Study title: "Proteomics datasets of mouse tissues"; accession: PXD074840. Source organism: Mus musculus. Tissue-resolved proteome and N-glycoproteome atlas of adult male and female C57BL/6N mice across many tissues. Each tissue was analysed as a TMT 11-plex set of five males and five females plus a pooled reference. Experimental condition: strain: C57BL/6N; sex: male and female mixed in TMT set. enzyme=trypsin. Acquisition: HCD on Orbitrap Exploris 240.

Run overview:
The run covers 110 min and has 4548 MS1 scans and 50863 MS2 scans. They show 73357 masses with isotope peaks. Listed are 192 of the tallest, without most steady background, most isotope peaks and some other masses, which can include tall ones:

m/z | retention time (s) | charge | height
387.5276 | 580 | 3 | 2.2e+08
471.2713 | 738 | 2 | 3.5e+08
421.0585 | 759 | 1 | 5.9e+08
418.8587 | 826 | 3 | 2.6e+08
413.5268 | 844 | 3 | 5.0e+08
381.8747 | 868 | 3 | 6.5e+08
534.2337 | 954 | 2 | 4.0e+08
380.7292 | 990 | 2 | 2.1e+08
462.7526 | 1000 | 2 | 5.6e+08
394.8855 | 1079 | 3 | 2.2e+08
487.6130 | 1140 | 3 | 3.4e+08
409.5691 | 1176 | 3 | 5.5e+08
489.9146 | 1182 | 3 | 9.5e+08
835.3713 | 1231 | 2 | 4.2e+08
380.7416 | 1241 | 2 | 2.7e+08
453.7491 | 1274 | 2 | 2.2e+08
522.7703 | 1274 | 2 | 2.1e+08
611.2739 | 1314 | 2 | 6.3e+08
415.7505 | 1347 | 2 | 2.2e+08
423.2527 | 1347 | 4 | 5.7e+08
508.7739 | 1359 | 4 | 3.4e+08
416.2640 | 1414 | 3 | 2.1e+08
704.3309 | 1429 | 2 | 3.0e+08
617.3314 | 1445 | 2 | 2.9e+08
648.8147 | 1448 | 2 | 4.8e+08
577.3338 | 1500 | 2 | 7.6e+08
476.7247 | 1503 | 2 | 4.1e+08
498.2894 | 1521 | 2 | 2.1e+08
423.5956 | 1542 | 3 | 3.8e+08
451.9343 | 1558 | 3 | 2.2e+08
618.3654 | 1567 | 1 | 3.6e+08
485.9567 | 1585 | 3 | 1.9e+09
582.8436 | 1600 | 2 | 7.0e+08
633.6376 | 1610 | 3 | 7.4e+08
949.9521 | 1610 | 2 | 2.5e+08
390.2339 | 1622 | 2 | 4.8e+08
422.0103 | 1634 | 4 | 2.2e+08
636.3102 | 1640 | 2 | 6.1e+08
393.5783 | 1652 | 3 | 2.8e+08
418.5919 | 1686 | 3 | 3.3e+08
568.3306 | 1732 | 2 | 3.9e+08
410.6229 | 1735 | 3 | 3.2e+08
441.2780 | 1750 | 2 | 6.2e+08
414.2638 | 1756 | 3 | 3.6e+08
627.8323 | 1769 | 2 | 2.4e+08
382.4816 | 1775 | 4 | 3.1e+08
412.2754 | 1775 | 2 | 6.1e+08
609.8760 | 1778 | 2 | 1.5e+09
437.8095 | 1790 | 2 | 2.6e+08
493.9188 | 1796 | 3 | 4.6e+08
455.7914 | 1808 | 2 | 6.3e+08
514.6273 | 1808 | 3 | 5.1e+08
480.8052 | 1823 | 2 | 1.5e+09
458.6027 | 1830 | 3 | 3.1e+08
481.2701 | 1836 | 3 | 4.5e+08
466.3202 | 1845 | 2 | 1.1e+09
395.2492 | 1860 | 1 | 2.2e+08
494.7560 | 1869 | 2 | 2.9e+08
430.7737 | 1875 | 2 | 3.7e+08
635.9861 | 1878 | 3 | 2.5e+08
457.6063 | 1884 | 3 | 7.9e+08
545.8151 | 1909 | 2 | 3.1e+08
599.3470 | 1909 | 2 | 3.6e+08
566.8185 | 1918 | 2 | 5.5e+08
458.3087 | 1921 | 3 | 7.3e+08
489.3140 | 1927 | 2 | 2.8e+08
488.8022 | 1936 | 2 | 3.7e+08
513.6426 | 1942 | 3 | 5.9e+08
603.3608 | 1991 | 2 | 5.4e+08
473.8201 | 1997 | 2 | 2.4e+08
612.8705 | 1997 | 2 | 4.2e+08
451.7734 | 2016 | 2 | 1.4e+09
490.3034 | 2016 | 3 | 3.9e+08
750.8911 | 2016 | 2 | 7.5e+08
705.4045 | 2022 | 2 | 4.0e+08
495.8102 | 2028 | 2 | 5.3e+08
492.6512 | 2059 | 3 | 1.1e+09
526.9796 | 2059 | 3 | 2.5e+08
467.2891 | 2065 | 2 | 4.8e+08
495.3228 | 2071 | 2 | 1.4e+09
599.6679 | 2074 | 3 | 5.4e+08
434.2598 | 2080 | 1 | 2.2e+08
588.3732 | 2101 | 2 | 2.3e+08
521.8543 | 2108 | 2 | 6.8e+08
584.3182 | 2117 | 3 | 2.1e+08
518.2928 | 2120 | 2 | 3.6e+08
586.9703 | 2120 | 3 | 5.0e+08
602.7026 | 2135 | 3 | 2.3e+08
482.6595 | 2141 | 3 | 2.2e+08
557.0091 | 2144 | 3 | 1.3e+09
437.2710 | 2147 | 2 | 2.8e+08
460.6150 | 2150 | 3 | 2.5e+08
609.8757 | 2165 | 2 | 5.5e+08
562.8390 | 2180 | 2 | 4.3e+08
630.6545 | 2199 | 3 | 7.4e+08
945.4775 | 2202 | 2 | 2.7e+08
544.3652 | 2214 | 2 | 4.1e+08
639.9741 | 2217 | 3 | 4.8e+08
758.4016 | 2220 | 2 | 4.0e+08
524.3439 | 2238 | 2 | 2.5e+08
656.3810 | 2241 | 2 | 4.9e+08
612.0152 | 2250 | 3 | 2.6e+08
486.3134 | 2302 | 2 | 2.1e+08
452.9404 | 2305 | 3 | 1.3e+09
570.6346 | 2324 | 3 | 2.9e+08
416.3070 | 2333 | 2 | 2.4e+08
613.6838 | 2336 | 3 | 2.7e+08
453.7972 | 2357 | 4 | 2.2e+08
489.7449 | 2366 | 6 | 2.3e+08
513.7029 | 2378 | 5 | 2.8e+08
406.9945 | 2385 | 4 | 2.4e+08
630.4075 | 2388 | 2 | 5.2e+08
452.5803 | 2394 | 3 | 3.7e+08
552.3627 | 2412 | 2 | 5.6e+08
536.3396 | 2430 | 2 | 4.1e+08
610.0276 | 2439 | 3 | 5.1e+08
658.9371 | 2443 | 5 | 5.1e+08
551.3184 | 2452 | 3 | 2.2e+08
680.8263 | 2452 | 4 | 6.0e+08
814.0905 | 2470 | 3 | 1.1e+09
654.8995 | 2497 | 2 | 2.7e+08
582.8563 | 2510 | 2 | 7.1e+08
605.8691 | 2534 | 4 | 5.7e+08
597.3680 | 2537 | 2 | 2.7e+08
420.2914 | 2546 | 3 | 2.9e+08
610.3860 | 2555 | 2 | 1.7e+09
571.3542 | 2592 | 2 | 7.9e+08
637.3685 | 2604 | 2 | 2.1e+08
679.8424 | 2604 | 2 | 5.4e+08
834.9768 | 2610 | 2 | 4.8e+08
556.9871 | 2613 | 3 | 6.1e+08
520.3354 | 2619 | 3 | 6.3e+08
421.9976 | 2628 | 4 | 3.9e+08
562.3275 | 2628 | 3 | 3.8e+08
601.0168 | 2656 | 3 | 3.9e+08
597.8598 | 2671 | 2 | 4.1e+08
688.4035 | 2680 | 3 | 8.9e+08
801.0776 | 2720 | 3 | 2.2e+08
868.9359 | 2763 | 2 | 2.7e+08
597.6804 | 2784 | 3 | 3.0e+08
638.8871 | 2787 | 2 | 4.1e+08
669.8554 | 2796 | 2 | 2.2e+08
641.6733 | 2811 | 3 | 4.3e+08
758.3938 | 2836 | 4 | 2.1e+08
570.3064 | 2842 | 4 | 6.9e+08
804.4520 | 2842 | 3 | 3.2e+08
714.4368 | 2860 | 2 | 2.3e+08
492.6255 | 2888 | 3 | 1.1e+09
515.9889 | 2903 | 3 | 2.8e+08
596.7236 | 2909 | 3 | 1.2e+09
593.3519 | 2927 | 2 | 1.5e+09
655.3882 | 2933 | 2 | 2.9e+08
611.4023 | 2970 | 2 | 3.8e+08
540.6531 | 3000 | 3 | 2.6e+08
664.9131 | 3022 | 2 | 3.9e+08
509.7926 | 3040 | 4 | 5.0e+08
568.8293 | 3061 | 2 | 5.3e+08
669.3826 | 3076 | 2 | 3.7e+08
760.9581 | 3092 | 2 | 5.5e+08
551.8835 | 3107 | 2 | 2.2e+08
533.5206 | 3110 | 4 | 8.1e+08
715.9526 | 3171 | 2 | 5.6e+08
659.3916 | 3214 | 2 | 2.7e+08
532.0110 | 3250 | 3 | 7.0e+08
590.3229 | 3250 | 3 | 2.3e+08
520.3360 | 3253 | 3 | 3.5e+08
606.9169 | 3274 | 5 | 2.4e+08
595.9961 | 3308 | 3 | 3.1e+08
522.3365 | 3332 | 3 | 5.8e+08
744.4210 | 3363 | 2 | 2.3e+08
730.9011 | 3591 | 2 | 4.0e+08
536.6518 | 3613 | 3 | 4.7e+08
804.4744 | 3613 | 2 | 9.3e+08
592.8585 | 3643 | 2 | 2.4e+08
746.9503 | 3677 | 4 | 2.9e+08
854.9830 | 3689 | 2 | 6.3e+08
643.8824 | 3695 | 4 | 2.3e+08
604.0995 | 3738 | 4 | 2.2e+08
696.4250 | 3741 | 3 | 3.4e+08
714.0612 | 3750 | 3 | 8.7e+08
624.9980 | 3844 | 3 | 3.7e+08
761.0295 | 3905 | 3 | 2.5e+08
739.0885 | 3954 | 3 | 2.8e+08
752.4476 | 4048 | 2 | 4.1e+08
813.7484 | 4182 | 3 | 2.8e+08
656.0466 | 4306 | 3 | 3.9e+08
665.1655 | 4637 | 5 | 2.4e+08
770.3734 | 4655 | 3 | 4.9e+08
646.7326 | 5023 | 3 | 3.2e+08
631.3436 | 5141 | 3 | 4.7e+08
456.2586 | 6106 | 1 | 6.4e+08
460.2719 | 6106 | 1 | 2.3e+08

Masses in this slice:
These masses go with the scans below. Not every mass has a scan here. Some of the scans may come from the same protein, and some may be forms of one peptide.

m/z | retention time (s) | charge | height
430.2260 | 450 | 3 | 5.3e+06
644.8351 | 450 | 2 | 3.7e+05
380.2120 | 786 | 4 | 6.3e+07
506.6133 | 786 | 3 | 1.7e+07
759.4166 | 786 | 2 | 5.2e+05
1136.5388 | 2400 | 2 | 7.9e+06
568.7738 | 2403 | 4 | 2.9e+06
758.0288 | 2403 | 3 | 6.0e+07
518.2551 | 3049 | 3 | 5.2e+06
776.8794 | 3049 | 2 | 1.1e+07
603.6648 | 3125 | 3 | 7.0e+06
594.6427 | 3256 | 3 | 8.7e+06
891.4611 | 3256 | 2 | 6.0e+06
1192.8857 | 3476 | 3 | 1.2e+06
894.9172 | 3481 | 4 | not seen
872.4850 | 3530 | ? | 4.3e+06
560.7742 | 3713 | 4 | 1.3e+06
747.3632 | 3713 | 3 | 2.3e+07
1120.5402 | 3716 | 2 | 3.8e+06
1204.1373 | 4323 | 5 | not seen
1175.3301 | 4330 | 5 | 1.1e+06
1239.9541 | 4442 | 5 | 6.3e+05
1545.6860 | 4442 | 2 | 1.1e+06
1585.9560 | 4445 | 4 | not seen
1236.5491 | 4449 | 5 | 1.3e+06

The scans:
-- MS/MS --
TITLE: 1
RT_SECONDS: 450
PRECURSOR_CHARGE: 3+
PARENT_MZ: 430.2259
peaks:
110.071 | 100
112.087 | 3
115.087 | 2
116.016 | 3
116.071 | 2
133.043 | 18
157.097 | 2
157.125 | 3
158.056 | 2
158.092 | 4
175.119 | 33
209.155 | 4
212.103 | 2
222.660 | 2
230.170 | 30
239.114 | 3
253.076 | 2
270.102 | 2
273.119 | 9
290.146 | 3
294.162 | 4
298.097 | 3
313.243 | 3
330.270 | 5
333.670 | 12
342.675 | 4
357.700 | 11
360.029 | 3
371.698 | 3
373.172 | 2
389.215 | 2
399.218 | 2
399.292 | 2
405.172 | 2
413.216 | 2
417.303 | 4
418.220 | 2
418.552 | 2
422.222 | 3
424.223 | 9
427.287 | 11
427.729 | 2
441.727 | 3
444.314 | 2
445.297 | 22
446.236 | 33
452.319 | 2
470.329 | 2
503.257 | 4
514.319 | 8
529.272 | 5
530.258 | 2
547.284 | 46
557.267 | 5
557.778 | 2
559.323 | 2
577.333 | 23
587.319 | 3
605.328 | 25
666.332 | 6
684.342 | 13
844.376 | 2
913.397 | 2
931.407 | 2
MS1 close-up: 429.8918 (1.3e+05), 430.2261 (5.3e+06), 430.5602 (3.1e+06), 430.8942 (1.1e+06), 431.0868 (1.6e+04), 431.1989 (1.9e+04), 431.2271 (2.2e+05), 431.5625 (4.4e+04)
Match: K[TMT6plex]SC[Carbamidomethyl]HTGVDR - fairly confident, 95%
Protein: Serotransferrin (Tf, Q921I1)
What each peak is:
- 110.071: imm(H)
- 547.284: y5
- 175.119: y1
- 446.236: y4
- 230.170: whole tag
- 605.328: b3
- 577.333: a3
- 445.297: b2
- 133.043: imm(C(cam))
- 684.342: y6
- 333.670: y6-H2O^2+
- 427.287: b2-H2O
- 424.223: precursor-H2O^3+
- 273.119: y2-NH3
- 666.332: y6-H2O
- 529.272: y5-H2O
- 330.270: a1
- 342.675: y6^2+
- 158.092: y1-NH3
- 294.162: b3-H2O^2+
- 417.303: a2
- 112.087: imm(R-NH3)
- 422.222: b5^2+
- 298.097: C[Carbamidomethyl]H internal
- 239.114: HT internal
- 371.698: b4^2+
- 290.146: y2
- 441.727: b6-H2O^2+
- 587.319: b3-H2O
- 373.172: TGVD internal
- 931.407: y8
- 270.102: C[Carbamidomethyl]H-CO internal
- 389.215: y3
- 413.216: b5-H2O^2+
- 530.258: y5-NH3
- 913.397: y8-H2O
- 557.778: b8^2+
- 844.376: y7
- 157.097: GV internal

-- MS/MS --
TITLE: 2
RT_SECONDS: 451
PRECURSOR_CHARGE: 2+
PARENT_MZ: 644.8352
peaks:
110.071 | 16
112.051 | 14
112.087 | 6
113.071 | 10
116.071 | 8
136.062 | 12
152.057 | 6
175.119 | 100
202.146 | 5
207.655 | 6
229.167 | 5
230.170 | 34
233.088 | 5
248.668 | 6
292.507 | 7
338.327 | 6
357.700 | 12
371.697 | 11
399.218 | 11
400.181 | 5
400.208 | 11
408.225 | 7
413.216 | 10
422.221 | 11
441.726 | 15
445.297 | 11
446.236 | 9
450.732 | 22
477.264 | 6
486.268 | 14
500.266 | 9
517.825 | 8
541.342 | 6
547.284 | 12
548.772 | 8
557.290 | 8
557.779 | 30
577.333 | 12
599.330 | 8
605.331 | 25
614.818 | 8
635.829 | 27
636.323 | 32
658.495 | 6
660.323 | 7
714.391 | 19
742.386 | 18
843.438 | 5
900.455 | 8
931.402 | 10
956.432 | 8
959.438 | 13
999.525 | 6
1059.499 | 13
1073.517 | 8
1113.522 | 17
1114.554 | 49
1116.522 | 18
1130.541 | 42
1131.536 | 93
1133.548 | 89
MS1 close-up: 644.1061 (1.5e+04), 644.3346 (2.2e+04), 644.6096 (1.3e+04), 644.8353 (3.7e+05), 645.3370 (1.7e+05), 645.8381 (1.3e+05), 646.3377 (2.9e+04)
Same neutral mass as scan 1, in a different charge state and at about the same time. Recurring here: that scan's b3, b4^2+, b5^2+, b8^2+, y1, y4, y5 and y8.
Match: K[TMT6plex]SC[Carbamidomethyl]HTGVDR - leaning, 65%; or [TMT6plex]-KSC[Carbamidomethyl]HTGVDR - doubtful, 25%
Too few site-determining ions to place the modification firmly.
Protein: Serotransferrin (Tf, Q921I1)
What each peak is, taking the likeliest candidate:
- 175.119: y1
- 1114.554: b8
- 230.170: whole tag
- 636.323: precursor-NH3^2+
- 557.779: b8^2+
- 635.829: precursor-H2O^2+
- 605.331: b3
- 450.732: b6^2+
- 714.391: a4
- 742.386: b4
- 110.071: imm(H)
- 441.726: b6-H2O^2+
- 577.333: a3
- 547.284: y5
- 371.697: b4^2+
- 422.221: b5^2+
- 445.297: b2
- 413.216: b5-H2O^2+
- 931.402: y8
- 500.266: b7^2+
- 446.236: y4
- 548.772: b8-H2O^2+
- 900.455: b6
- 999.525: b7
- 112.087: imm(R-NH3)
- 843.438: b5

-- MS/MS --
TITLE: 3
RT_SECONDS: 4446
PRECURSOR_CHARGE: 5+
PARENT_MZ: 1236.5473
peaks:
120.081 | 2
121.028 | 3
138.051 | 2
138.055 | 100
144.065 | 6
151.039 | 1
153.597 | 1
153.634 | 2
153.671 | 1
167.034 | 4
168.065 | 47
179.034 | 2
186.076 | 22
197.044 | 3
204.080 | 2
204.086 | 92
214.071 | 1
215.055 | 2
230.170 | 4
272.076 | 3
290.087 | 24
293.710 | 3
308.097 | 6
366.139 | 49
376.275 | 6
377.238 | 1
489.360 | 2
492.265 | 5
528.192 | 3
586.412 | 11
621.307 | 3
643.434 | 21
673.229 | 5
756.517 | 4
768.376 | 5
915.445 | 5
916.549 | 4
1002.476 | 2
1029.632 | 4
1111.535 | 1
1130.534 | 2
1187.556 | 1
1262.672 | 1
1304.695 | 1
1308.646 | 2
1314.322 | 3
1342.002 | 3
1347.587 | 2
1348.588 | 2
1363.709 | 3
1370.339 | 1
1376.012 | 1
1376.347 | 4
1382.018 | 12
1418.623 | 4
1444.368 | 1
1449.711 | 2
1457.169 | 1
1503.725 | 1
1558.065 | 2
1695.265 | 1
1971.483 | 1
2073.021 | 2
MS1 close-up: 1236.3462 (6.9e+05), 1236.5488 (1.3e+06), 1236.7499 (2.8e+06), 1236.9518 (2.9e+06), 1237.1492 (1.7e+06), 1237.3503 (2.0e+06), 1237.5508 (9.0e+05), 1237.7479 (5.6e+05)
Match: [TMT6plex]-FDEFFSQGC[Carbamidomethyl]APGYEK[TMT6plex]N[Glycan:HexNAc4Hex5NeuGc2]STLC[Carbamidomethyl]DLC[Carbamidomethyl]IGPLK[TMT6plex] with an M+1 precursor - fairly confident, 90%
Protein: Serotransferrin (Tf, Q921I1)
What each peak is:
- 138.055: HexNAc fragment oxonium
- 204.086: HexNAc oxonium
- 366.139: HexHexNAc oxonium
- 168.065: HexNAc-2H2O oxonium
- 290.087: NeuGc-H2O oxonium
- 186.076: HexNAc-H2O oxonium
- 643.434: y4
- 1382.018: Y1^3+
- 586.412: y3
- 144.065: HexNAc fragment oxonium
- 376.275: y1
- 308.097: NeuGc oxonium
- 915.445: b5
- 768.376: b4
- 492.265: b2
- 756.517: y5
- 1418.623: b10
- 1029.632: y7
- 230.170: whole tag
- 916.549: y6
- 528.192: Hex2HexNAc oxonium
- 1314.322: Y0^3+
- 621.307: b3
- 293.710: y3^2+
- 1449.711: Y2^3+
- 120.081: imm(F)
- 1130.534: b7
- 1002.476: b6
- 489.360: y2
- 1348.588: b9 isotope
- 1347.587: b9
- 1304.695: y9
- 1187.556: b8
- 1111.535: b15^2+
- 377.238: b1
- 1503.725: Y3^3+

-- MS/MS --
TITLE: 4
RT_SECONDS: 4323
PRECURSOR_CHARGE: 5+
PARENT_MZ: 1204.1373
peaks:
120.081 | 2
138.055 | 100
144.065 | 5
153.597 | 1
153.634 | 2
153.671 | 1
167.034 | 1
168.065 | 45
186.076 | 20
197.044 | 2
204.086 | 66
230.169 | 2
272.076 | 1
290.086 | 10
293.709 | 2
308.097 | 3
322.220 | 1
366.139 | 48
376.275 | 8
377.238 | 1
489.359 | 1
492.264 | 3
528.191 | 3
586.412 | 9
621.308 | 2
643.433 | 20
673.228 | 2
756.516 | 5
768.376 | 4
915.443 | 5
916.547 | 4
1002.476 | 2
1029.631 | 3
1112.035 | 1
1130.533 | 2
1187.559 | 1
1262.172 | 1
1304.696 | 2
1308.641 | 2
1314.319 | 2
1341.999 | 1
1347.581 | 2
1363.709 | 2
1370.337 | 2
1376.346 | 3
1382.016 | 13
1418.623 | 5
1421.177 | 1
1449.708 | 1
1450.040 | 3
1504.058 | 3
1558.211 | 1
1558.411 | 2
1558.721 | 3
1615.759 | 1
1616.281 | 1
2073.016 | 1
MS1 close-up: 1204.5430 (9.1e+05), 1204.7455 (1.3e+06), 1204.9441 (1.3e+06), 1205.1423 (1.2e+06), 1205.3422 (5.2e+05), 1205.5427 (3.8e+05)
Match: [TMT6plex]-FDEFFSQGC[Carbamidomethyl]APGYEK[TMT6plex]N[Glycan:HexNAc4Hex4NeuGc2]STLC[Carbamidomethyl]DLC[Carbamidomethyl]IGPLK[TMT6plex] with an M+1 precursor - fairly confident, 90%
Protein: Serotransferrin (Tf, Q921I1)
What each peak is:
- 138.055: HexNAc fragment oxonium
- 204.086: HexNAc oxonium
- 366.139: HexHexNAc oxonium
- 168.065: HexNAc-2H2O oxonium
- 186.076: HexNAc-H2O oxonium
- 643.433: y4
- 1382.016: Y1^3+
- 290.086: NeuGc-H2O oxonium
- 586.412: y3
- 376.275: y1
- 144.065: HexNAc fragment oxonium
- 915.443: b5
- 756.516: y5
- 1418.623: b10
- 768.376: b4
- 916.547: y6
- 1450.040: Y2^3+ isotope
- 492.264: b2
- 1029.631: y7
- 528.191: Hex2HexNAc oxonium
- 308.097: NeuGc oxonium
- 621.308: b3
- 1314.319: Y0^3+
- 230.169: whole tag
- 293.709: y3^2+
- 1130.533: b7
- 1002.476: b6
- 1347.581: b9
- 120.081: imm(F)
- 1304.696: y9
- 489.359: y2
- 377.238: b1
- 1262.172: y18^2+
- 1449.708: Y2^3+
- 1187.559: b8
- 322.220: y4^2+

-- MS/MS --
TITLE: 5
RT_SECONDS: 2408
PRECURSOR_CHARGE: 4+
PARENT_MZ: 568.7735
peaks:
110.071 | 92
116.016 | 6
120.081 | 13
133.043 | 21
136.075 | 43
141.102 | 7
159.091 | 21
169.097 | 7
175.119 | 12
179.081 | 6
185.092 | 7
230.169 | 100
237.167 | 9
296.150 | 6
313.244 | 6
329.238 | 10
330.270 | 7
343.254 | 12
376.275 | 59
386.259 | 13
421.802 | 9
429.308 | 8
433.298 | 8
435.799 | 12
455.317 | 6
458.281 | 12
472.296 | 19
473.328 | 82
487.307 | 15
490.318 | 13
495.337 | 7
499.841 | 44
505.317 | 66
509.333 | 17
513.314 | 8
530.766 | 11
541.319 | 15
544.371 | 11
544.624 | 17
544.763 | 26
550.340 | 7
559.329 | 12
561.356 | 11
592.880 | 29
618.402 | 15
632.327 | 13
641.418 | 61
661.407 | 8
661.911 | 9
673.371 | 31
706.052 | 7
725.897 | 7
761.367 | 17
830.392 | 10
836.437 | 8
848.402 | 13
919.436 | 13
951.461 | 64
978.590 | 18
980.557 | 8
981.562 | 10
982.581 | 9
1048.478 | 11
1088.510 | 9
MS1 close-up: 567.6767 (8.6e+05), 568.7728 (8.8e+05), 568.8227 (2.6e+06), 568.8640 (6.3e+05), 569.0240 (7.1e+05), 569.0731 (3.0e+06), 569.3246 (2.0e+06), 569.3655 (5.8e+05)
Match: [TMT6plex]-IEC[Carbamidomethyl]ESAETTEDC[Carbamidomethyl]IEK[TMT6plex] - confident, 99%
Protein: Serotransferrin (Tf, Q921I1)
What each peak is:
- 230.169: whole tag
- 505.317: y2
- 376.275: y1
- 133.043: imm(C(cam))
- 472.296: b2
- 761.367: b4
- 618.402: y3
- 487.307: y2-H2O
- 632.327: b3
- 848.402: b5
- 919.436: b6
- 343.254: b1
- 1048.478: b7
- 830.392: b5-H2O

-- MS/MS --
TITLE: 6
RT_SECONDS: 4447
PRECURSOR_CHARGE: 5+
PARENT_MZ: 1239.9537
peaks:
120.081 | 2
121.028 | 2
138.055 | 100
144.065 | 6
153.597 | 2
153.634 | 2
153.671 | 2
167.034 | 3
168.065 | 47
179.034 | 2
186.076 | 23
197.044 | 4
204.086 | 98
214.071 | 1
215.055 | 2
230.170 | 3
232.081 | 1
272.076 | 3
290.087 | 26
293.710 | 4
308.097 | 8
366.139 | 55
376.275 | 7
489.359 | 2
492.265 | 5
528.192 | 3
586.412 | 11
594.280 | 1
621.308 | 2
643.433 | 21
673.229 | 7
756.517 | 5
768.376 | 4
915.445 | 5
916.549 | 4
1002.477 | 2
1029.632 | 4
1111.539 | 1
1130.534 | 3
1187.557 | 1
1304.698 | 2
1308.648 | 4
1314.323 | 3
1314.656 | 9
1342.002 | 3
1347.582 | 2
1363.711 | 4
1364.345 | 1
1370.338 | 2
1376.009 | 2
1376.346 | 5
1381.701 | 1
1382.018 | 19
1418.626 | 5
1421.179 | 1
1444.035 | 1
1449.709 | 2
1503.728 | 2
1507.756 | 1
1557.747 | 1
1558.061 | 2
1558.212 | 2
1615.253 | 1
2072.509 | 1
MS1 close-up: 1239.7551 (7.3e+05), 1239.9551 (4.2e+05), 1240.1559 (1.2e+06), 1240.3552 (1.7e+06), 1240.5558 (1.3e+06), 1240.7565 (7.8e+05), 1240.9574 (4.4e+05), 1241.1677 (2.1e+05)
Match: [TMT6plex]-FDEFFSQGC[Carbamidomethyl]APGYEK[TMT6plex]N[Glycan:HexNAc4Hex7NeuGc1]STLC[Carbamidomethyl]DLC[Carbamidomethyl]IGPLK[TMT6plex] with an M+1 precursor - fairly confident, 90%
Protein: Serotransferrin (Tf, Q921I1)
What each peak is:
- 138.055: HexNAc fragment oxonium
- 204.086: HexNAc oxonium
- 366.139: HexHexNAc oxonium
- 168.065: HexNAc-2H2O oxonium
- 290.087: NeuGc-H2O oxonium
- 186.076: HexNAc-H2O oxonium
- 643.433: y4
- 1382.018: Y1^3+
- 586.412: y3
- 1314.656: Y0^3+ isotope
- 308.097: NeuGc oxonium
- 376.275: y1
- 144.065: HexNAc fragment oxonium
- 756.517: y5
- 915.445: b5
- 1418.626: b10
- 492.265: b2
- 1029.632: y7
- 293.710: y3^2+
- 916.549: y6
- 768.376: b4
- 230.170: whole tag
- 1314.323: Y0^3+
- 528.192: Hex2HexNAc oxonium
- 1130.534: b7
- 621.308: b3
- 1347.582: b9
- 1449.709: Y2^3+
- 489.359: y2
- 1002.477: b6
- 120.081: imm(F)
- 1503.728: Y3^3+
- 1304.698: y9
- 2072.509: Y1^2+
- 1111.539: b15^2+
- 1187.557: b8
- 1557.747: Y4^3+

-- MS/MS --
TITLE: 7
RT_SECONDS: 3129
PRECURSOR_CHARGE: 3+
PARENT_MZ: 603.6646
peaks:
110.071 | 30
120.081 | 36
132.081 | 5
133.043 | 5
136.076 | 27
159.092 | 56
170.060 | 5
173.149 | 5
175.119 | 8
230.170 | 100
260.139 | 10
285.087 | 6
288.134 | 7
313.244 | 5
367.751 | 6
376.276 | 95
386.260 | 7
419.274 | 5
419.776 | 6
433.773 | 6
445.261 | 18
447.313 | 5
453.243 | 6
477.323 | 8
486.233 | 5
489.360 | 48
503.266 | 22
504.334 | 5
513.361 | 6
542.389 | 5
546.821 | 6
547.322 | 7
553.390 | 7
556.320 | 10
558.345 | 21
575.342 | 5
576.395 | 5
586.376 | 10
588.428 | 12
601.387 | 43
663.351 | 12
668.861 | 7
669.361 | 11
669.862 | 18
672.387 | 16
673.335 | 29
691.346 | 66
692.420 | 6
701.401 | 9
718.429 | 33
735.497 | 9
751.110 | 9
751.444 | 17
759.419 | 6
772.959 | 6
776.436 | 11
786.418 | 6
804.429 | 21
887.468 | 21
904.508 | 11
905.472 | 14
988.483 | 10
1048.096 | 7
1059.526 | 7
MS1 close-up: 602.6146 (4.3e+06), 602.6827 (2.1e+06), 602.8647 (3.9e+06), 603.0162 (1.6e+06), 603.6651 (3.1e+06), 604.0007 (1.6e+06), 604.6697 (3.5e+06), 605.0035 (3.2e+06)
Match: [TMT6plex]-ASDTSITWNN[Deamidated]LK[TMT6plex] - leaning, 65%; or [TMT6plex]-ASDTSITWN[Deamidated]NLK[TMT6plex] - doubtful, 30%
Too few site-determining ions to place the modification firmly.
Protein: Serotransferrin (Tf, Q921I1)
What each peak is, taking the likeliest candidate:
- 230.170: whole tag
- 376.276: y1
- 691.346: b5
- 159.092: imm(W)
- 489.360: y2
- 718.429: y4
- 673.335: b5-H2O
- 503.266: b3
- 804.429: b6
- 887.468: b7-H2O
- 905.472: b7
- 663.351: a5
- 904.508: y5
- 776.436: a6
- 260.139: TW-CO internal
- 586.376: y3-H2O
- 701.401: y4-NH3
- 288.134: TW internal
- 786.418: b6-H2O

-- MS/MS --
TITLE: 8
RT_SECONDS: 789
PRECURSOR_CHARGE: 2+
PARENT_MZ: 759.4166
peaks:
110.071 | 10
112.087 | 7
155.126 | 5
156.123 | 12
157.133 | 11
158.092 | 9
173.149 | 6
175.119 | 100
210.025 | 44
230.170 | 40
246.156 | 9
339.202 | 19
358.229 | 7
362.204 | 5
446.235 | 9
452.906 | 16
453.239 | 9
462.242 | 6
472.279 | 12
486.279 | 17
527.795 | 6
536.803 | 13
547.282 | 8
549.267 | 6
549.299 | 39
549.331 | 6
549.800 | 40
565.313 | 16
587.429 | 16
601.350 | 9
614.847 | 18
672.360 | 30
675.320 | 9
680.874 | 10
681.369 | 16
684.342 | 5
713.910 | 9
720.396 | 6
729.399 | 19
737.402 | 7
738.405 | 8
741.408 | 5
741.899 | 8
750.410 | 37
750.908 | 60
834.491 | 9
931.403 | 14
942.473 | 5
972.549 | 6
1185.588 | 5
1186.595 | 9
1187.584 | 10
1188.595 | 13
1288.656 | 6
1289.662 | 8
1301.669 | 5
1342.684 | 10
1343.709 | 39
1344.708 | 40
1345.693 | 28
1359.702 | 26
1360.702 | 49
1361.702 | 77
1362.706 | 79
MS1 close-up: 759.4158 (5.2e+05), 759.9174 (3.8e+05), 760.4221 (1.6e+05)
Compared with scan 1, this peptide measures about 229.16 Da heavier. The peaks in common include that scan's y1, y4, y5, y6 and y8. Moved by the same mass, divided by the ion's charge: that scan's b3 to 834.491, b4^2+ to 486.279, b5^2+ to 536.803, b8^2+ to 672.360.
Match: [TMT6plex]-K[TMT6plex]SC[Carbamidomethyl]HTGVDR - confident, 99%
Protein: Serotransferrin (Tf, Q921I1)
What each peak is:
- 175.119: y1
- 750.908: precursor-NH3^2+
- 1344.708: b8 isotope
- 230.170: whole tag
- 1343.709: b8
- 750.410: precursor-H2O^2+
- 672.360: b8^2+
- 614.847: b7^2+
- 486.279: b4^2+
- 587.429: b1
- 565.313: b6^2+
- 931.403: y8
- 536.803: b5^2+
- 110.071: imm(H)
- 446.235: y4
- 834.491: b3
- 158.092: y1-NH3
- 547.282: y5
- 112.087: imm(R-NH3)
- 527.795: b5-H2O^2+
- 684.342: y6

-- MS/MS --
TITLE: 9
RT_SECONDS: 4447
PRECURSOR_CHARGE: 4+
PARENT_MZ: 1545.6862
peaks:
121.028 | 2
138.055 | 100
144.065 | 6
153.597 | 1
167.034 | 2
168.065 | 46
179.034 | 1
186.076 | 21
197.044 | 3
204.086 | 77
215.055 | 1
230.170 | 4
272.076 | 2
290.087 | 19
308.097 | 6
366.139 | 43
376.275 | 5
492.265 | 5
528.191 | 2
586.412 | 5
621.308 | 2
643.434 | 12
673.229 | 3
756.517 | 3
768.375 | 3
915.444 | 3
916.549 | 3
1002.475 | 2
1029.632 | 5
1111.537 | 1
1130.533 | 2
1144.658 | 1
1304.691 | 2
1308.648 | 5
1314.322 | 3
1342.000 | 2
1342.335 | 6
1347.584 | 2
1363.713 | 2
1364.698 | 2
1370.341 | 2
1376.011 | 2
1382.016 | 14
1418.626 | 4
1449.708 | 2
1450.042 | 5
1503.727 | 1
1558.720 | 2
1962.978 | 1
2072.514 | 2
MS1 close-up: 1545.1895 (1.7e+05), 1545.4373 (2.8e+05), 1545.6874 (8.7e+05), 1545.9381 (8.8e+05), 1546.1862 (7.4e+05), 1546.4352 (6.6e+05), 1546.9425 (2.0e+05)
Match: [TMT6plex]-FDEFFSQGC[Carbamidomethyl]APGYEK[TMT6plex]N[Glycan:HexNAc4Hex5NeuGc2]STLC[Carbamidomethyl]DLC[Carbamidomethyl]IGPLK[TMT6plex] with an M+2 precursor - fairly confident, 90%
Protein: Serotransferrin (Tf, Q921I1)
What each peak is:
- 138.055: HexNAc fragment oxonium
- 204.086: HexNAc oxonium
- 168.065: HexNAc-2H2O oxonium
- 366.139: HexHexNAc oxonium
- 186.076: HexNAc-H2O oxonium
- 290.087: NeuGc-H2O oxonium
- 1382.016: Y1^3+
- 643.434: y4
- 144.065: HexNAc fragment oxonium
- 308.097: NeuGc oxonium
- 586.412: y3
- 1029.632: y7
- 1450.042: Y2^3+ isotope
- 376.275: y1
- 492.265: b2
- 230.170: whole tag
- 1418.626: b10
- 915.444: b5
- 756.517: y5
- 768.375: b4
- 1314.322: Y0^3+
- 916.549: y6
- 621.308: b3
- 1347.584: b9
- 1304.691: y9
- 2072.514: Y1^2+
- 528.191: Hex2HexNAc oxonium
- 1130.533: b7
- 1449.708: Y2^3+
- 1002.475: b6
- 1503.727: Y3^3+
- 1111.537: b15^2+
- 1144.658: y8

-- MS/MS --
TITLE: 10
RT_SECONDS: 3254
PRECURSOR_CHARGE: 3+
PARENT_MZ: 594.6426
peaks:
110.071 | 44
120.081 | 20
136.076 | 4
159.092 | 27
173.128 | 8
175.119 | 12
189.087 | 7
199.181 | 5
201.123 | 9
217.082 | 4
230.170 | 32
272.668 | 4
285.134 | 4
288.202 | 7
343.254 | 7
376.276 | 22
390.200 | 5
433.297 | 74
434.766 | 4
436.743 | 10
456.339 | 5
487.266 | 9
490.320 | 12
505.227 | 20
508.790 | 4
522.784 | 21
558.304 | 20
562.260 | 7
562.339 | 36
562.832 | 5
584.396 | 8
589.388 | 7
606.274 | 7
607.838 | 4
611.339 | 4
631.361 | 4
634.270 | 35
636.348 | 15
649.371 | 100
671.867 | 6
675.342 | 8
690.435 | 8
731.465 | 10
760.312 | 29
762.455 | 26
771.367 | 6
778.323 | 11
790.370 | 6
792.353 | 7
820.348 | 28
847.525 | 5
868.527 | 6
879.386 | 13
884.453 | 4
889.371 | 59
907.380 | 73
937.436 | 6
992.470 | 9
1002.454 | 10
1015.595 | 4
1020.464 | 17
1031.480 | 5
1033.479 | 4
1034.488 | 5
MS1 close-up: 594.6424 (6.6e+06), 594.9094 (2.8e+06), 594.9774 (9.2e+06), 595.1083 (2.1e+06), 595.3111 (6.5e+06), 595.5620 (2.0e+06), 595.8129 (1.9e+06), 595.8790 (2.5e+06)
Match: [TMT6plex]-C[Carbamidomethyl]DEWSIISEGK[TMT6plex] - confident, 99%
Protein: Serotransferrin (Tf, Q921I1)
What each peak is:
- 649.371: y4
- 433.297: y2
- 907.380: b5
- 889.371: b5-H2O
- 562.339: y3
- 634.270: b3
- 230.170: whole tag
- 820.348: b4
- 159.092: imm(W)
- 762.455: y5
- 376.276: y1
- 505.227: b2
- 1020.464: b6
- 879.386: a5
- 1002.454: b6-H2O
- 201.123: SI internal
- 992.470: a6
- 173.128: SI-CO internal
- 189.087: SE-CO internal
- 606.274: a3
- 792.353: a4
- 390.200: b1
- 272.668: y3-H2O^2+
- 217.082: SE internal
- 631.361: y4-H2O
Likely interfering peptide: [TMT6plex]-RGTGGVDTAAVGAVFDISNADR/4 at m/z 595.31, with y1 175.119, y5 562.260, y6 675.342, y7 790.370, y8 937.436

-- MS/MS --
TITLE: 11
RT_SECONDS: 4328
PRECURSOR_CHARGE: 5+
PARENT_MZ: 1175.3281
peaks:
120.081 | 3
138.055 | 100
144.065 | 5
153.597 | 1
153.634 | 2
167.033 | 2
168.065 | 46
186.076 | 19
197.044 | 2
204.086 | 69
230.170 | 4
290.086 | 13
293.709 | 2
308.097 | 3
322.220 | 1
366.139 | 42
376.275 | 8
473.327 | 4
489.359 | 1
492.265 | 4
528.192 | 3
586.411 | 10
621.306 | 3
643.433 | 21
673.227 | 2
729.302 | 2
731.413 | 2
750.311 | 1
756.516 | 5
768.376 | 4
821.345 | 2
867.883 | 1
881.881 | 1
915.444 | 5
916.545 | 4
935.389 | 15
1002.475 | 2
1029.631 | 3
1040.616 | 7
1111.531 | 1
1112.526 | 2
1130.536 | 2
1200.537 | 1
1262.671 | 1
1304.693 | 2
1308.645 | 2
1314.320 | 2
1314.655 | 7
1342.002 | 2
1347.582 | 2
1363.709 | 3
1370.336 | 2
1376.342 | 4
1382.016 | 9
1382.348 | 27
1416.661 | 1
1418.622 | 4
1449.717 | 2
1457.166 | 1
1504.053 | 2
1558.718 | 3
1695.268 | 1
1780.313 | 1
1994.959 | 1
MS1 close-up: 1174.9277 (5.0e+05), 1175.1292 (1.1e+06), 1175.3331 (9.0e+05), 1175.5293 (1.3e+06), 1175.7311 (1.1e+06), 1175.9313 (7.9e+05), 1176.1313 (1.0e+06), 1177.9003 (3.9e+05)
Match: [TMT6plex]-FDEFFSQGC[Carbamidomethyl]APGYEK[TMT6plex]N[Glycan:HexNAc4Hex5NeuGc1]STLC[Carbamidomethyl]DLC[Carbamidomethyl]IGPLK[TMT6plex] with an M+2 precursor - fairly confident, 90%
Protein: Serotransferrin (Tf, Q921I1)
What each peak is:
- 138.055: HexNAc fragment oxonium
- 204.086: HexNAc oxonium
- 168.065: HexNAc-2H2O oxonium
- 366.139: HexHexNAc oxonium
- 1382.348: Y1^3+ isotope
- 643.433: y4
- 186.076: HexNAc-H2O oxonium
- 290.086: NeuGc-H2O oxonium
- 586.411: y3
- 1382.016: Y1^3+
- 376.275: y1
- 1314.655: Y0^3+ isotope
- 756.516: y5
- 144.065: HexNAc fragment oxonium
- 915.444: b5
- 1418.622: b10
- 230.170: whole tag
- 768.376: b4
- 492.265: b2
- 916.545: y6
- 1029.631: y7
- 308.097: NeuGc oxonium
- 120.081: imm(F)
- 621.306: b3
- 528.192: Hex2HexNAc oxonium
- 1112.526: b7-H2O
- 293.709: y3^2+
- 1347.582: b9
- 1314.320: Y0^3+
- 1449.717: Y2^3+
- 1002.475: b6
- 1130.536: b7
- 1304.693: y9
- 489.359: y2
- 322.220: y4^2+
- 1111.531: b15^2+

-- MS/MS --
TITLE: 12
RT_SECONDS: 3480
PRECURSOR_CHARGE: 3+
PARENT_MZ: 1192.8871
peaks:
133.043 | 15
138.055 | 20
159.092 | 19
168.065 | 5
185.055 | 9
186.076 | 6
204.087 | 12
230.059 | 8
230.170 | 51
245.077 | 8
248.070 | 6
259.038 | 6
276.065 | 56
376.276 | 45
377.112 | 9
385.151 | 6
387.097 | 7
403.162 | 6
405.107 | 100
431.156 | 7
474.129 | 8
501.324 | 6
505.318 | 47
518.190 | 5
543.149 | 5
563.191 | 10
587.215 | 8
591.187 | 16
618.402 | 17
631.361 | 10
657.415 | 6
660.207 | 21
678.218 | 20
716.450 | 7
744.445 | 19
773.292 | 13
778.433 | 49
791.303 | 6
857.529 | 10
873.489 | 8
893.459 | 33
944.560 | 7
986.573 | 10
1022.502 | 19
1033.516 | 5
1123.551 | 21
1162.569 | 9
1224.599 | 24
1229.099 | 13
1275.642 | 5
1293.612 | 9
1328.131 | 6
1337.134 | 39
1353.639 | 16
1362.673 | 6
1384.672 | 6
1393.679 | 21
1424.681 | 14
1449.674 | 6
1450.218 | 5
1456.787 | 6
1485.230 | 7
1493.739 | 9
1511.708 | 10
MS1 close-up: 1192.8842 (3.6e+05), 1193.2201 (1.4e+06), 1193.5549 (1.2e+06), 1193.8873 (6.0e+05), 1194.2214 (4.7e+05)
Relative to scan 5, the neutral mass is about 1304.57 Da heavier. The peaks in common include that scan's y1, y2 and y3.
Match: C[Carbamidomethyl]DEWSIISEGK[TMT6plex]IEC[Carbamidomethyl]ESAETTEDC[Carbamidomethyl]IEK[TMT6plex] - confident, 99%
Protein: Serotransferrin (Tf, Q921I1)
What each peak is:
- 405.107: b3
- 276.065: b2
- 230.170: whole tag
- 778.433: y4
- 505.318: y2
- 376.276: y1
- 1337.134: y19^2+
- 893.459: y5
- 1224.599: y8
- 1393.679: y20^2+
- 1123.551: y7
- 660.207: b5-H2O
- 678.218: b5
- 159.092: imm(W)
- 1022.502: y6
- 618.402: y3
- 591.187: b4
- 1353.639: y9
- 133.043: a1
- 1424.681: y10
- 773.292: b6-H2O
- 1229.099: y17^2+
- 563.191: a4
- 631.361: SEGK[TMT6plex] internal
- 1511.708: y11
- 1293.612: y18^2+
- 377.112: a3
- 1493.739: y22^2+
- 245.077: DE internal
- 1485.230: y22-NH3^2+
- 431.156: DEW internal
- 387.097: b3-H2O
- 1328.131: y19-H2O^2+
- 791.303: b6
- 248.070: a2
- 403.162: EWS internal
- 657.415: EGK[TMT6plex]I internal
- 385.151: EWS-H2O internal
- 1384.672: y20-H2O^2+
- 518.190: DEWS internal
- 1450.218: y21^2+

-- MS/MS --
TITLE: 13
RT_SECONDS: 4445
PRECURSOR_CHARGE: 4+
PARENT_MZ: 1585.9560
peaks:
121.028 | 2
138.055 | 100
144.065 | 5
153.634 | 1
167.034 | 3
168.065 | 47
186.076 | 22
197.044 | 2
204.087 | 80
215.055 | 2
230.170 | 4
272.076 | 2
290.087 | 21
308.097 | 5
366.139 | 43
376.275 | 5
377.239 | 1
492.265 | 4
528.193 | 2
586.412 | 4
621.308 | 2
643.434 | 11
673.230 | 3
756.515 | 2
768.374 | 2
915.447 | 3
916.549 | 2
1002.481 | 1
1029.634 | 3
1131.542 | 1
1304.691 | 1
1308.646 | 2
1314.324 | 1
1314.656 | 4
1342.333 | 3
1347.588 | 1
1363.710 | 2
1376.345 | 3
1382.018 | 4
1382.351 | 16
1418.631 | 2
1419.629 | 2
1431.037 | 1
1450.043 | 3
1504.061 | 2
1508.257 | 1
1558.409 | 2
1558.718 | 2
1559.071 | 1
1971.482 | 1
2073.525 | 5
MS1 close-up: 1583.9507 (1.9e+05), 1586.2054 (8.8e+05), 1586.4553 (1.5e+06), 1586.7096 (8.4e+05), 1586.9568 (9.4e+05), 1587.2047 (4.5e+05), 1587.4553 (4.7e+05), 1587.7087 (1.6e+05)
Match: [TMT6plex]-FDEFFSQGC[Carbamidomethyl]APGYEK[TMT6plex]N[Glycan:HexNAc4Hex6NeuGc2]STLC[Carbamidomethyl]DLC[Carbamidomethyl]IGPLK[TMT6plex] with an M+1 precursor - fairly confident, 90%
Protein: Serotransferrin (Tf, Q921I1)
What each peak is:
- 138.055: HexNAc fragment oxonium
- 204.087: HexNAc oxonium
- 168.065: HexNAc-2H2O oxonium
- 366.139: HexHexNAc oxonium
- 186.076: HexNAc-H2O oxonium
- 290.087: NeuGc-H2O oxonium
- 1382.351: Y1^3+ isotope
- 643.434: y4
- 144.065: HexNAc fragment oxonium
- 376.275: y1
- 308.097: NeuGc oxonium
- 1382.018: Y1^3+
- 492.265: b2
- 1314.656: Y0^3+ isotope
- 230.170: whole tag
- 586.412: y3
- 1029.634: y7
- 915.447: b5
- 756.515: y5
- 528.193: Hex2HexNAc oxonium
- 916.549: y6
- 621.308: b3
- 768.374: b4
- 1419.629: b10 isotope
- 1418.631: b10
- 1314.324: Y0^3+
- 1304.691: y9
- 377.239: b1
- 1347.588: b9
- 1002.481: b6

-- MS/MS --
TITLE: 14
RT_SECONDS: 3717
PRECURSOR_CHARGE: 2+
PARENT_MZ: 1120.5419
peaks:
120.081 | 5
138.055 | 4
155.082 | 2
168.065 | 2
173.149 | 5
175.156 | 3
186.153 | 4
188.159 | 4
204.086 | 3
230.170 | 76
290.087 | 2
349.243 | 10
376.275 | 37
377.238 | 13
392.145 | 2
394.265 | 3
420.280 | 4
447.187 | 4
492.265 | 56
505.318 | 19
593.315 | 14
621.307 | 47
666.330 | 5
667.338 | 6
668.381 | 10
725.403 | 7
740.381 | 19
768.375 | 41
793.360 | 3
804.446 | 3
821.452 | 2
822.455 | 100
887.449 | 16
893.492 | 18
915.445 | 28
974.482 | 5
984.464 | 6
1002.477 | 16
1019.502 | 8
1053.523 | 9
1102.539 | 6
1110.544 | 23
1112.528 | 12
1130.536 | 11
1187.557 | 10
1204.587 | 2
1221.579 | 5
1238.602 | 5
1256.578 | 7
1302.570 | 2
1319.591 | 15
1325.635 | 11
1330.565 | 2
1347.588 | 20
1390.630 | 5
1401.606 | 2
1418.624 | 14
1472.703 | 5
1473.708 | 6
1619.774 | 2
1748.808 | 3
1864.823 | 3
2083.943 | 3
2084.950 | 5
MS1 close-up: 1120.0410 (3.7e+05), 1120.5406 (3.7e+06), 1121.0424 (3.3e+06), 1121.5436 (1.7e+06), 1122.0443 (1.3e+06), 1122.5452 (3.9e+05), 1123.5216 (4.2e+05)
Match: [TMT6plex]-FDEFFSQGC[Carbamidomethyl]APGYEK[TMT6plex] - confident, 99%
Protein: Serotransferrin (Tf, Q921I1)
What each peak is:
- 822.455: y5
- 230.170: whole tag
- 492.265: b2
- 621.307: b3
- 768.375: b4
- 376.275: y1
- 915.445: b5
- 1110.544: y8
- 1347.588: b9
- 505.318: y2
- 740.381: a4
- 893.492: y6
- 887.449: a5
- 1002.477: b6
- 1319.591: a9
- 593.315: a3
- 1418.624: b10
- 377.238: b1
- 1112.528: b7-H2O
- 1130.536: b7
- 1325.635: y10
- 668.381: y3
- 349.243: a1
- 1187.557: b8
- 1053.523: y7
- 725.403: y4
- 1102.539: a7
- 1473.708: y11 isotope
- 984.464: b6-H2O
- 1472.703: y11
- 1390.630: a10
- 1221.579: y9-NH3
- 1238.602: y9
- 974.482: a6
- 120.081: imm(F)
- 447.187: PGYE internal
- 804.446: y5-H2O
- 1748.808: y13
- 392.145: DEF internal
- 1619.774: y12
- 1401.606: b10-NH3
- 1330.565: b9-NH3
- 155.082: PG internal

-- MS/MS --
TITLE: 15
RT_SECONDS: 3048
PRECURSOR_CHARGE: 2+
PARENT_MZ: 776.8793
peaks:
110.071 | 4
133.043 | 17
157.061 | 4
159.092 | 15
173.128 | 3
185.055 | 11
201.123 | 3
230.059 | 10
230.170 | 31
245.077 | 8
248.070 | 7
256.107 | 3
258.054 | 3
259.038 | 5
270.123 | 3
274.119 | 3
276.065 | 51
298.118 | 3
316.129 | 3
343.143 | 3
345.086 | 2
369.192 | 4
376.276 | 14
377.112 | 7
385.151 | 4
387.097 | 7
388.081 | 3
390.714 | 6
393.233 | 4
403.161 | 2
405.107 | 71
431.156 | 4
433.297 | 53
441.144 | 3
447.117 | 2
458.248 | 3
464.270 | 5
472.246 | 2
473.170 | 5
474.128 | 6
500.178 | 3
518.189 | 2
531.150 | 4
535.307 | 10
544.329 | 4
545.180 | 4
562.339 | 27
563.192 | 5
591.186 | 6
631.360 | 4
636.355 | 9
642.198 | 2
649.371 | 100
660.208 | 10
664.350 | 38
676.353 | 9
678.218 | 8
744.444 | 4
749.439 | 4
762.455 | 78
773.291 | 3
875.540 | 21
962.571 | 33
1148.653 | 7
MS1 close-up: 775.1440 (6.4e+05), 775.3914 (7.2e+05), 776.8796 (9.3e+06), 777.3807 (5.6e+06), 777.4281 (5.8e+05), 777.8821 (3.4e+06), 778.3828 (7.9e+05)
Compared with scan 10, this peptide measures about 229.16 Da lighter. Shared peaks include that scan's y1, y2, y3, y4 and y5. Moved by the same mass: that scan's b2 to 276.065, b3 to 405.107, b4 to 591.186, b5 to 678.218.
Match: C[Carbamidomethyl]DEWSIISEGK[TMT6plex] - confident, 99%
Protein: Serotransferrin (Tf, Q921I1)
What each peak is:
- 649.371: y4
- 762.455: y5
- 405.107: b3
- 433.297: y2
- 276.065: b2
- 962.571: y7
- 230.170: whole tag
- 562.339: y3
- 875.540: y6
- 133.043: a1
- 159.092: imm(W)
- 376.276: y1
- 660.208: b5-H2O
- 678.218: b5
- 245.077: DE internal
- 377.112: a3
- 248.070: a2
- 387.097: b3-H2O
- 1148.653: y8
- 591.186: b4
- 563.192: a4
- 385.151: EWS-H2O internal
- 431.156: DEW internal
- 544.329: y3-H2O
- 631.360: y4-H2O
- 744.444: y5-H2O
- 258.054: b2-H2O
- 298.118: EW-H2O internal
- 256.107: WS-H2O internal
- 274.119: WS internal
- 173.128: SI-CO internal
- 201.123: SI internal
- 316.129: EW internal
- 773.291: b6-H2O
- 518.189: DEWS internal
- 403.161: EWS internal

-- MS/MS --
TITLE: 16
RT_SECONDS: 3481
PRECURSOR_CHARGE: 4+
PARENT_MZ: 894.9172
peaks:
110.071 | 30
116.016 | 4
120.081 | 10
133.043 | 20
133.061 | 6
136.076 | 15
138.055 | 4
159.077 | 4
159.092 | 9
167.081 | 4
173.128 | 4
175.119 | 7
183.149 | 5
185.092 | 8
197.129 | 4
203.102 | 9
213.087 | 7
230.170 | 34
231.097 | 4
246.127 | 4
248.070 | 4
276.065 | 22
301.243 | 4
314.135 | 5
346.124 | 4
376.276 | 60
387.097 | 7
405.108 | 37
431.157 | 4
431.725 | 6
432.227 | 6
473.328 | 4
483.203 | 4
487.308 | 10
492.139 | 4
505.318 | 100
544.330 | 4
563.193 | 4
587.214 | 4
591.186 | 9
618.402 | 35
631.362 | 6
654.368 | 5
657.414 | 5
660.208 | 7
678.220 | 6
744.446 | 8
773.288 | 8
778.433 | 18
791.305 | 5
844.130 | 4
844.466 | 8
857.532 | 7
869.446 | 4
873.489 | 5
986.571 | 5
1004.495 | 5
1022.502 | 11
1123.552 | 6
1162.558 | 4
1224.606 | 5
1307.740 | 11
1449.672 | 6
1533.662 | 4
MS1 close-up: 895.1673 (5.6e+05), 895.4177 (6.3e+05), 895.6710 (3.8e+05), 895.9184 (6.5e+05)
The same neutral mass as scan 12, at another charge and at about the same time. Shared peaks include that scan's b6, y1, y2, y3, y4, y6, y7 and y8.
Match: C[Carbamidomethyl]DEWSIISEGK[TMT6plex]IEC[Carbamidomethyl]ESAETTEDC[Carbamidomethyl]IEK[TMT6plex] - fairly confident, 90%
Protein: Serotransferrin (Tf, Q921I1)
What each peak is:
- 505.318: y2
- 376.276: y1
- 405.108: b3
- 618.402: y3
- 230.170: whole tag
- 276.065: b2
- 133.043: a1
- 778.433: y4
- 1022.502: y6
- 487.308: y2-H2O
- 203.102: TT internal
- 591.186: b4
- 159.092: imm(W)
- 773.288: b6-H2O
- 185.092: TT-H2O internal
- 213.087: ET-H2O internal
- 660.208: b5-H2O
- 387.097: b3-H2O
- 1123.552: y7
- 631.362: SEGK[TMT6plex] internal
- 678.220: b5
- 1004.495: y6-H2O
- 657.414: EGK[TMT6plex]I internal
- 791.305: b6
- 1224.606: y8
- 159.077: SA internal
- 563.193: a4
- 248.070: a2
- 346.124: TED internal
- 231.097: ET internal
- 544.330: EGK[TMT6plex] internal
- 431.157: DEW internal

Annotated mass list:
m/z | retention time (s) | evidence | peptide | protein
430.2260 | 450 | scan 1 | K[TMT6plex]SC[Carbamidomethyl]HTGVDR | Tf
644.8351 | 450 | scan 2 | K[TMT6plex]SC[Carbamidomethyl]HTGVDR (site uncertain) | Tf
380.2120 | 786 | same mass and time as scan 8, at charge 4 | [TMT6plex]-K[TMT6plex]SC[Carbamidomethyl]HTGVDR | Tf
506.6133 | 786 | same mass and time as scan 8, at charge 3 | [TMT6plex]-K[TMT6plex]SC[Carbamidomethyl]HTGVDR | Tf
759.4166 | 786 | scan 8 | [TMT6plex]-K[TMT6plex]SC[Carbamidomethyl]HTGVDR | Tf
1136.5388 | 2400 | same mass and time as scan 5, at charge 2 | [TMT6plex]-IEC[Carbamidomethyl]ESAETTEDC[Carbamidomethyl]IEK[TMT6plex] | Tf
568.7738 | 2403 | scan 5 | [TMT6plex]-IEC[Carbamidomethyl]ESAETTEDC[Carbamidomethyl]IEK[TMT6plex] | Tf
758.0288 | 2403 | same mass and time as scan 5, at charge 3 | [TMT6plex]-IEC[Carbamidomethyl]ESAETTEDC[Carbamidomethyl]IEK[TMT6plex] | Tf
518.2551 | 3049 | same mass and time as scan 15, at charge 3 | C[Carbamidomethyl]DEWSIISEGK[TMT6plex] | Tf
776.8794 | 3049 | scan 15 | C[Carbamidomethyl]DEWSIISEGK[TMT6plex] | Tf
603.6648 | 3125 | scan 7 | [TMT6plex]-ASDTSITWNN[Deamidated]LK[TMT6plex] (site uncertain) | Tf
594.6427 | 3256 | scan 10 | [TMT6plex]-C[Carbamidomethyl]DEWSIISEGK[TMT6plex] | Tf
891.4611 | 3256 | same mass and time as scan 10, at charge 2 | [TMT6plex]-C[Carbamidomethyl]DEWSIISEGK[TMT6plex] | Tf
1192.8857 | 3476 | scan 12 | C[Carbamidomethyl]DEWSIISEGK[TMT6plex]IEC[Carbamidomethyl]ESAETTEDC[Carbamidomethyl]IEK[TMT6plex] | Tf
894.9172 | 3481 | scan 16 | C[Carbamidomethyl]DEWSIISEGK[TMT6plex]IEC[Carbamidomethyl]ESAETTEDC[Carbamidomethyl]IEK[TMT6plex] | Tf
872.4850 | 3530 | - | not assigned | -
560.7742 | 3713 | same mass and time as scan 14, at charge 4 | [TMT6plex]-FDEFFSQGC[Carbamidomethyl]APGYEK[TMT6plex] | Tf
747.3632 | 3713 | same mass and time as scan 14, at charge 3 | [TMT6plex]-FDEFFSQGC[Carbamidomethyl]APGYEK[TMT6plex] | Tf
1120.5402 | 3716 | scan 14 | [TMT6plex]-FDEFFSQGC[Carbamidomethyl]APGYEK[TMT6plex] | Tf
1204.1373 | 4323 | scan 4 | [TMT6plex]-FDEFFSQGC[Carbamidomethyl]APGYEK[TMT6plex]N[Glycan:HexNAc4Hex4NeuGc2]STLC[Carbamidomethyl]DLC[Carbamidomethyl]IGPLK[TMT6plex] with an M+1 precursor | Tf
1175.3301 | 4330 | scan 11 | [TMT6plex]-FDEFFSQGC[Carbamidomethyl]APGYEK[TMT6plex]N[Glycan:HexNAc4Hex5NeuGc1]STLC[Carbamidomethyl]DLC[Carbamidomethyl]IGPLK[TMT6plex] with an M+2 precursor | Tf
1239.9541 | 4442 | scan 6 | [TMT6plex]-FDEFFSQGC[Carbamidomethyl]APGYEK[TMT6plex]N[Glycan:HexNAc4Hex7NeuGc1]STLC[Carbamidomethyl]DLC[Carbamidomethyl]IGPLK[TMT6plex] with an M+1 precursor | Tf
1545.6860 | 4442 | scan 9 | [TMT6plex]-FDEFFSQGC[Carbamidomethyl]APGYEK[TMT6plex]N[Glycan:HexNAc4Hex5NeuGc2]STLC[Carbamidomethyl]DLC[Carbamidomethyl]IGPLK[TMT6plex] with an M+2 precursor | Tf
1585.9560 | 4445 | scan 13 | [TMT6plex]-FDEFFSQGC[Carbamidomethyl]APGYEK[TMT6plex]N[Glycan:HexNAc4Hex6NeuGc2]STLC[Carbamidomethyl]DLC[Carbamidomethyl]IGPLK[TMT6plex] with an M+1 precursor | Tf
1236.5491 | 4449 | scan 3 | [TMT6plex]-FDEFFSQGC[Carbamidomethyl]APGYEK[TMT6plex]N[Glycan:HexNAc4Hex5NeuGc2]STLC[Carbamidomethyl]DLC[Carbamidomethyl]IGPLK[TMT6plex] with an M+1 precursor | Tf

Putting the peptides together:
- Scans 1, 2, 3, 4, 5, 6, 7, 8, 9, 10, 11, 12, 13, 14, 15 and 16: 7 peptides of Serotransferrin (Tf, Q921I1). These scans cover residues 373-398, 456-467, 470-478 and 498-525 of its 697 residues.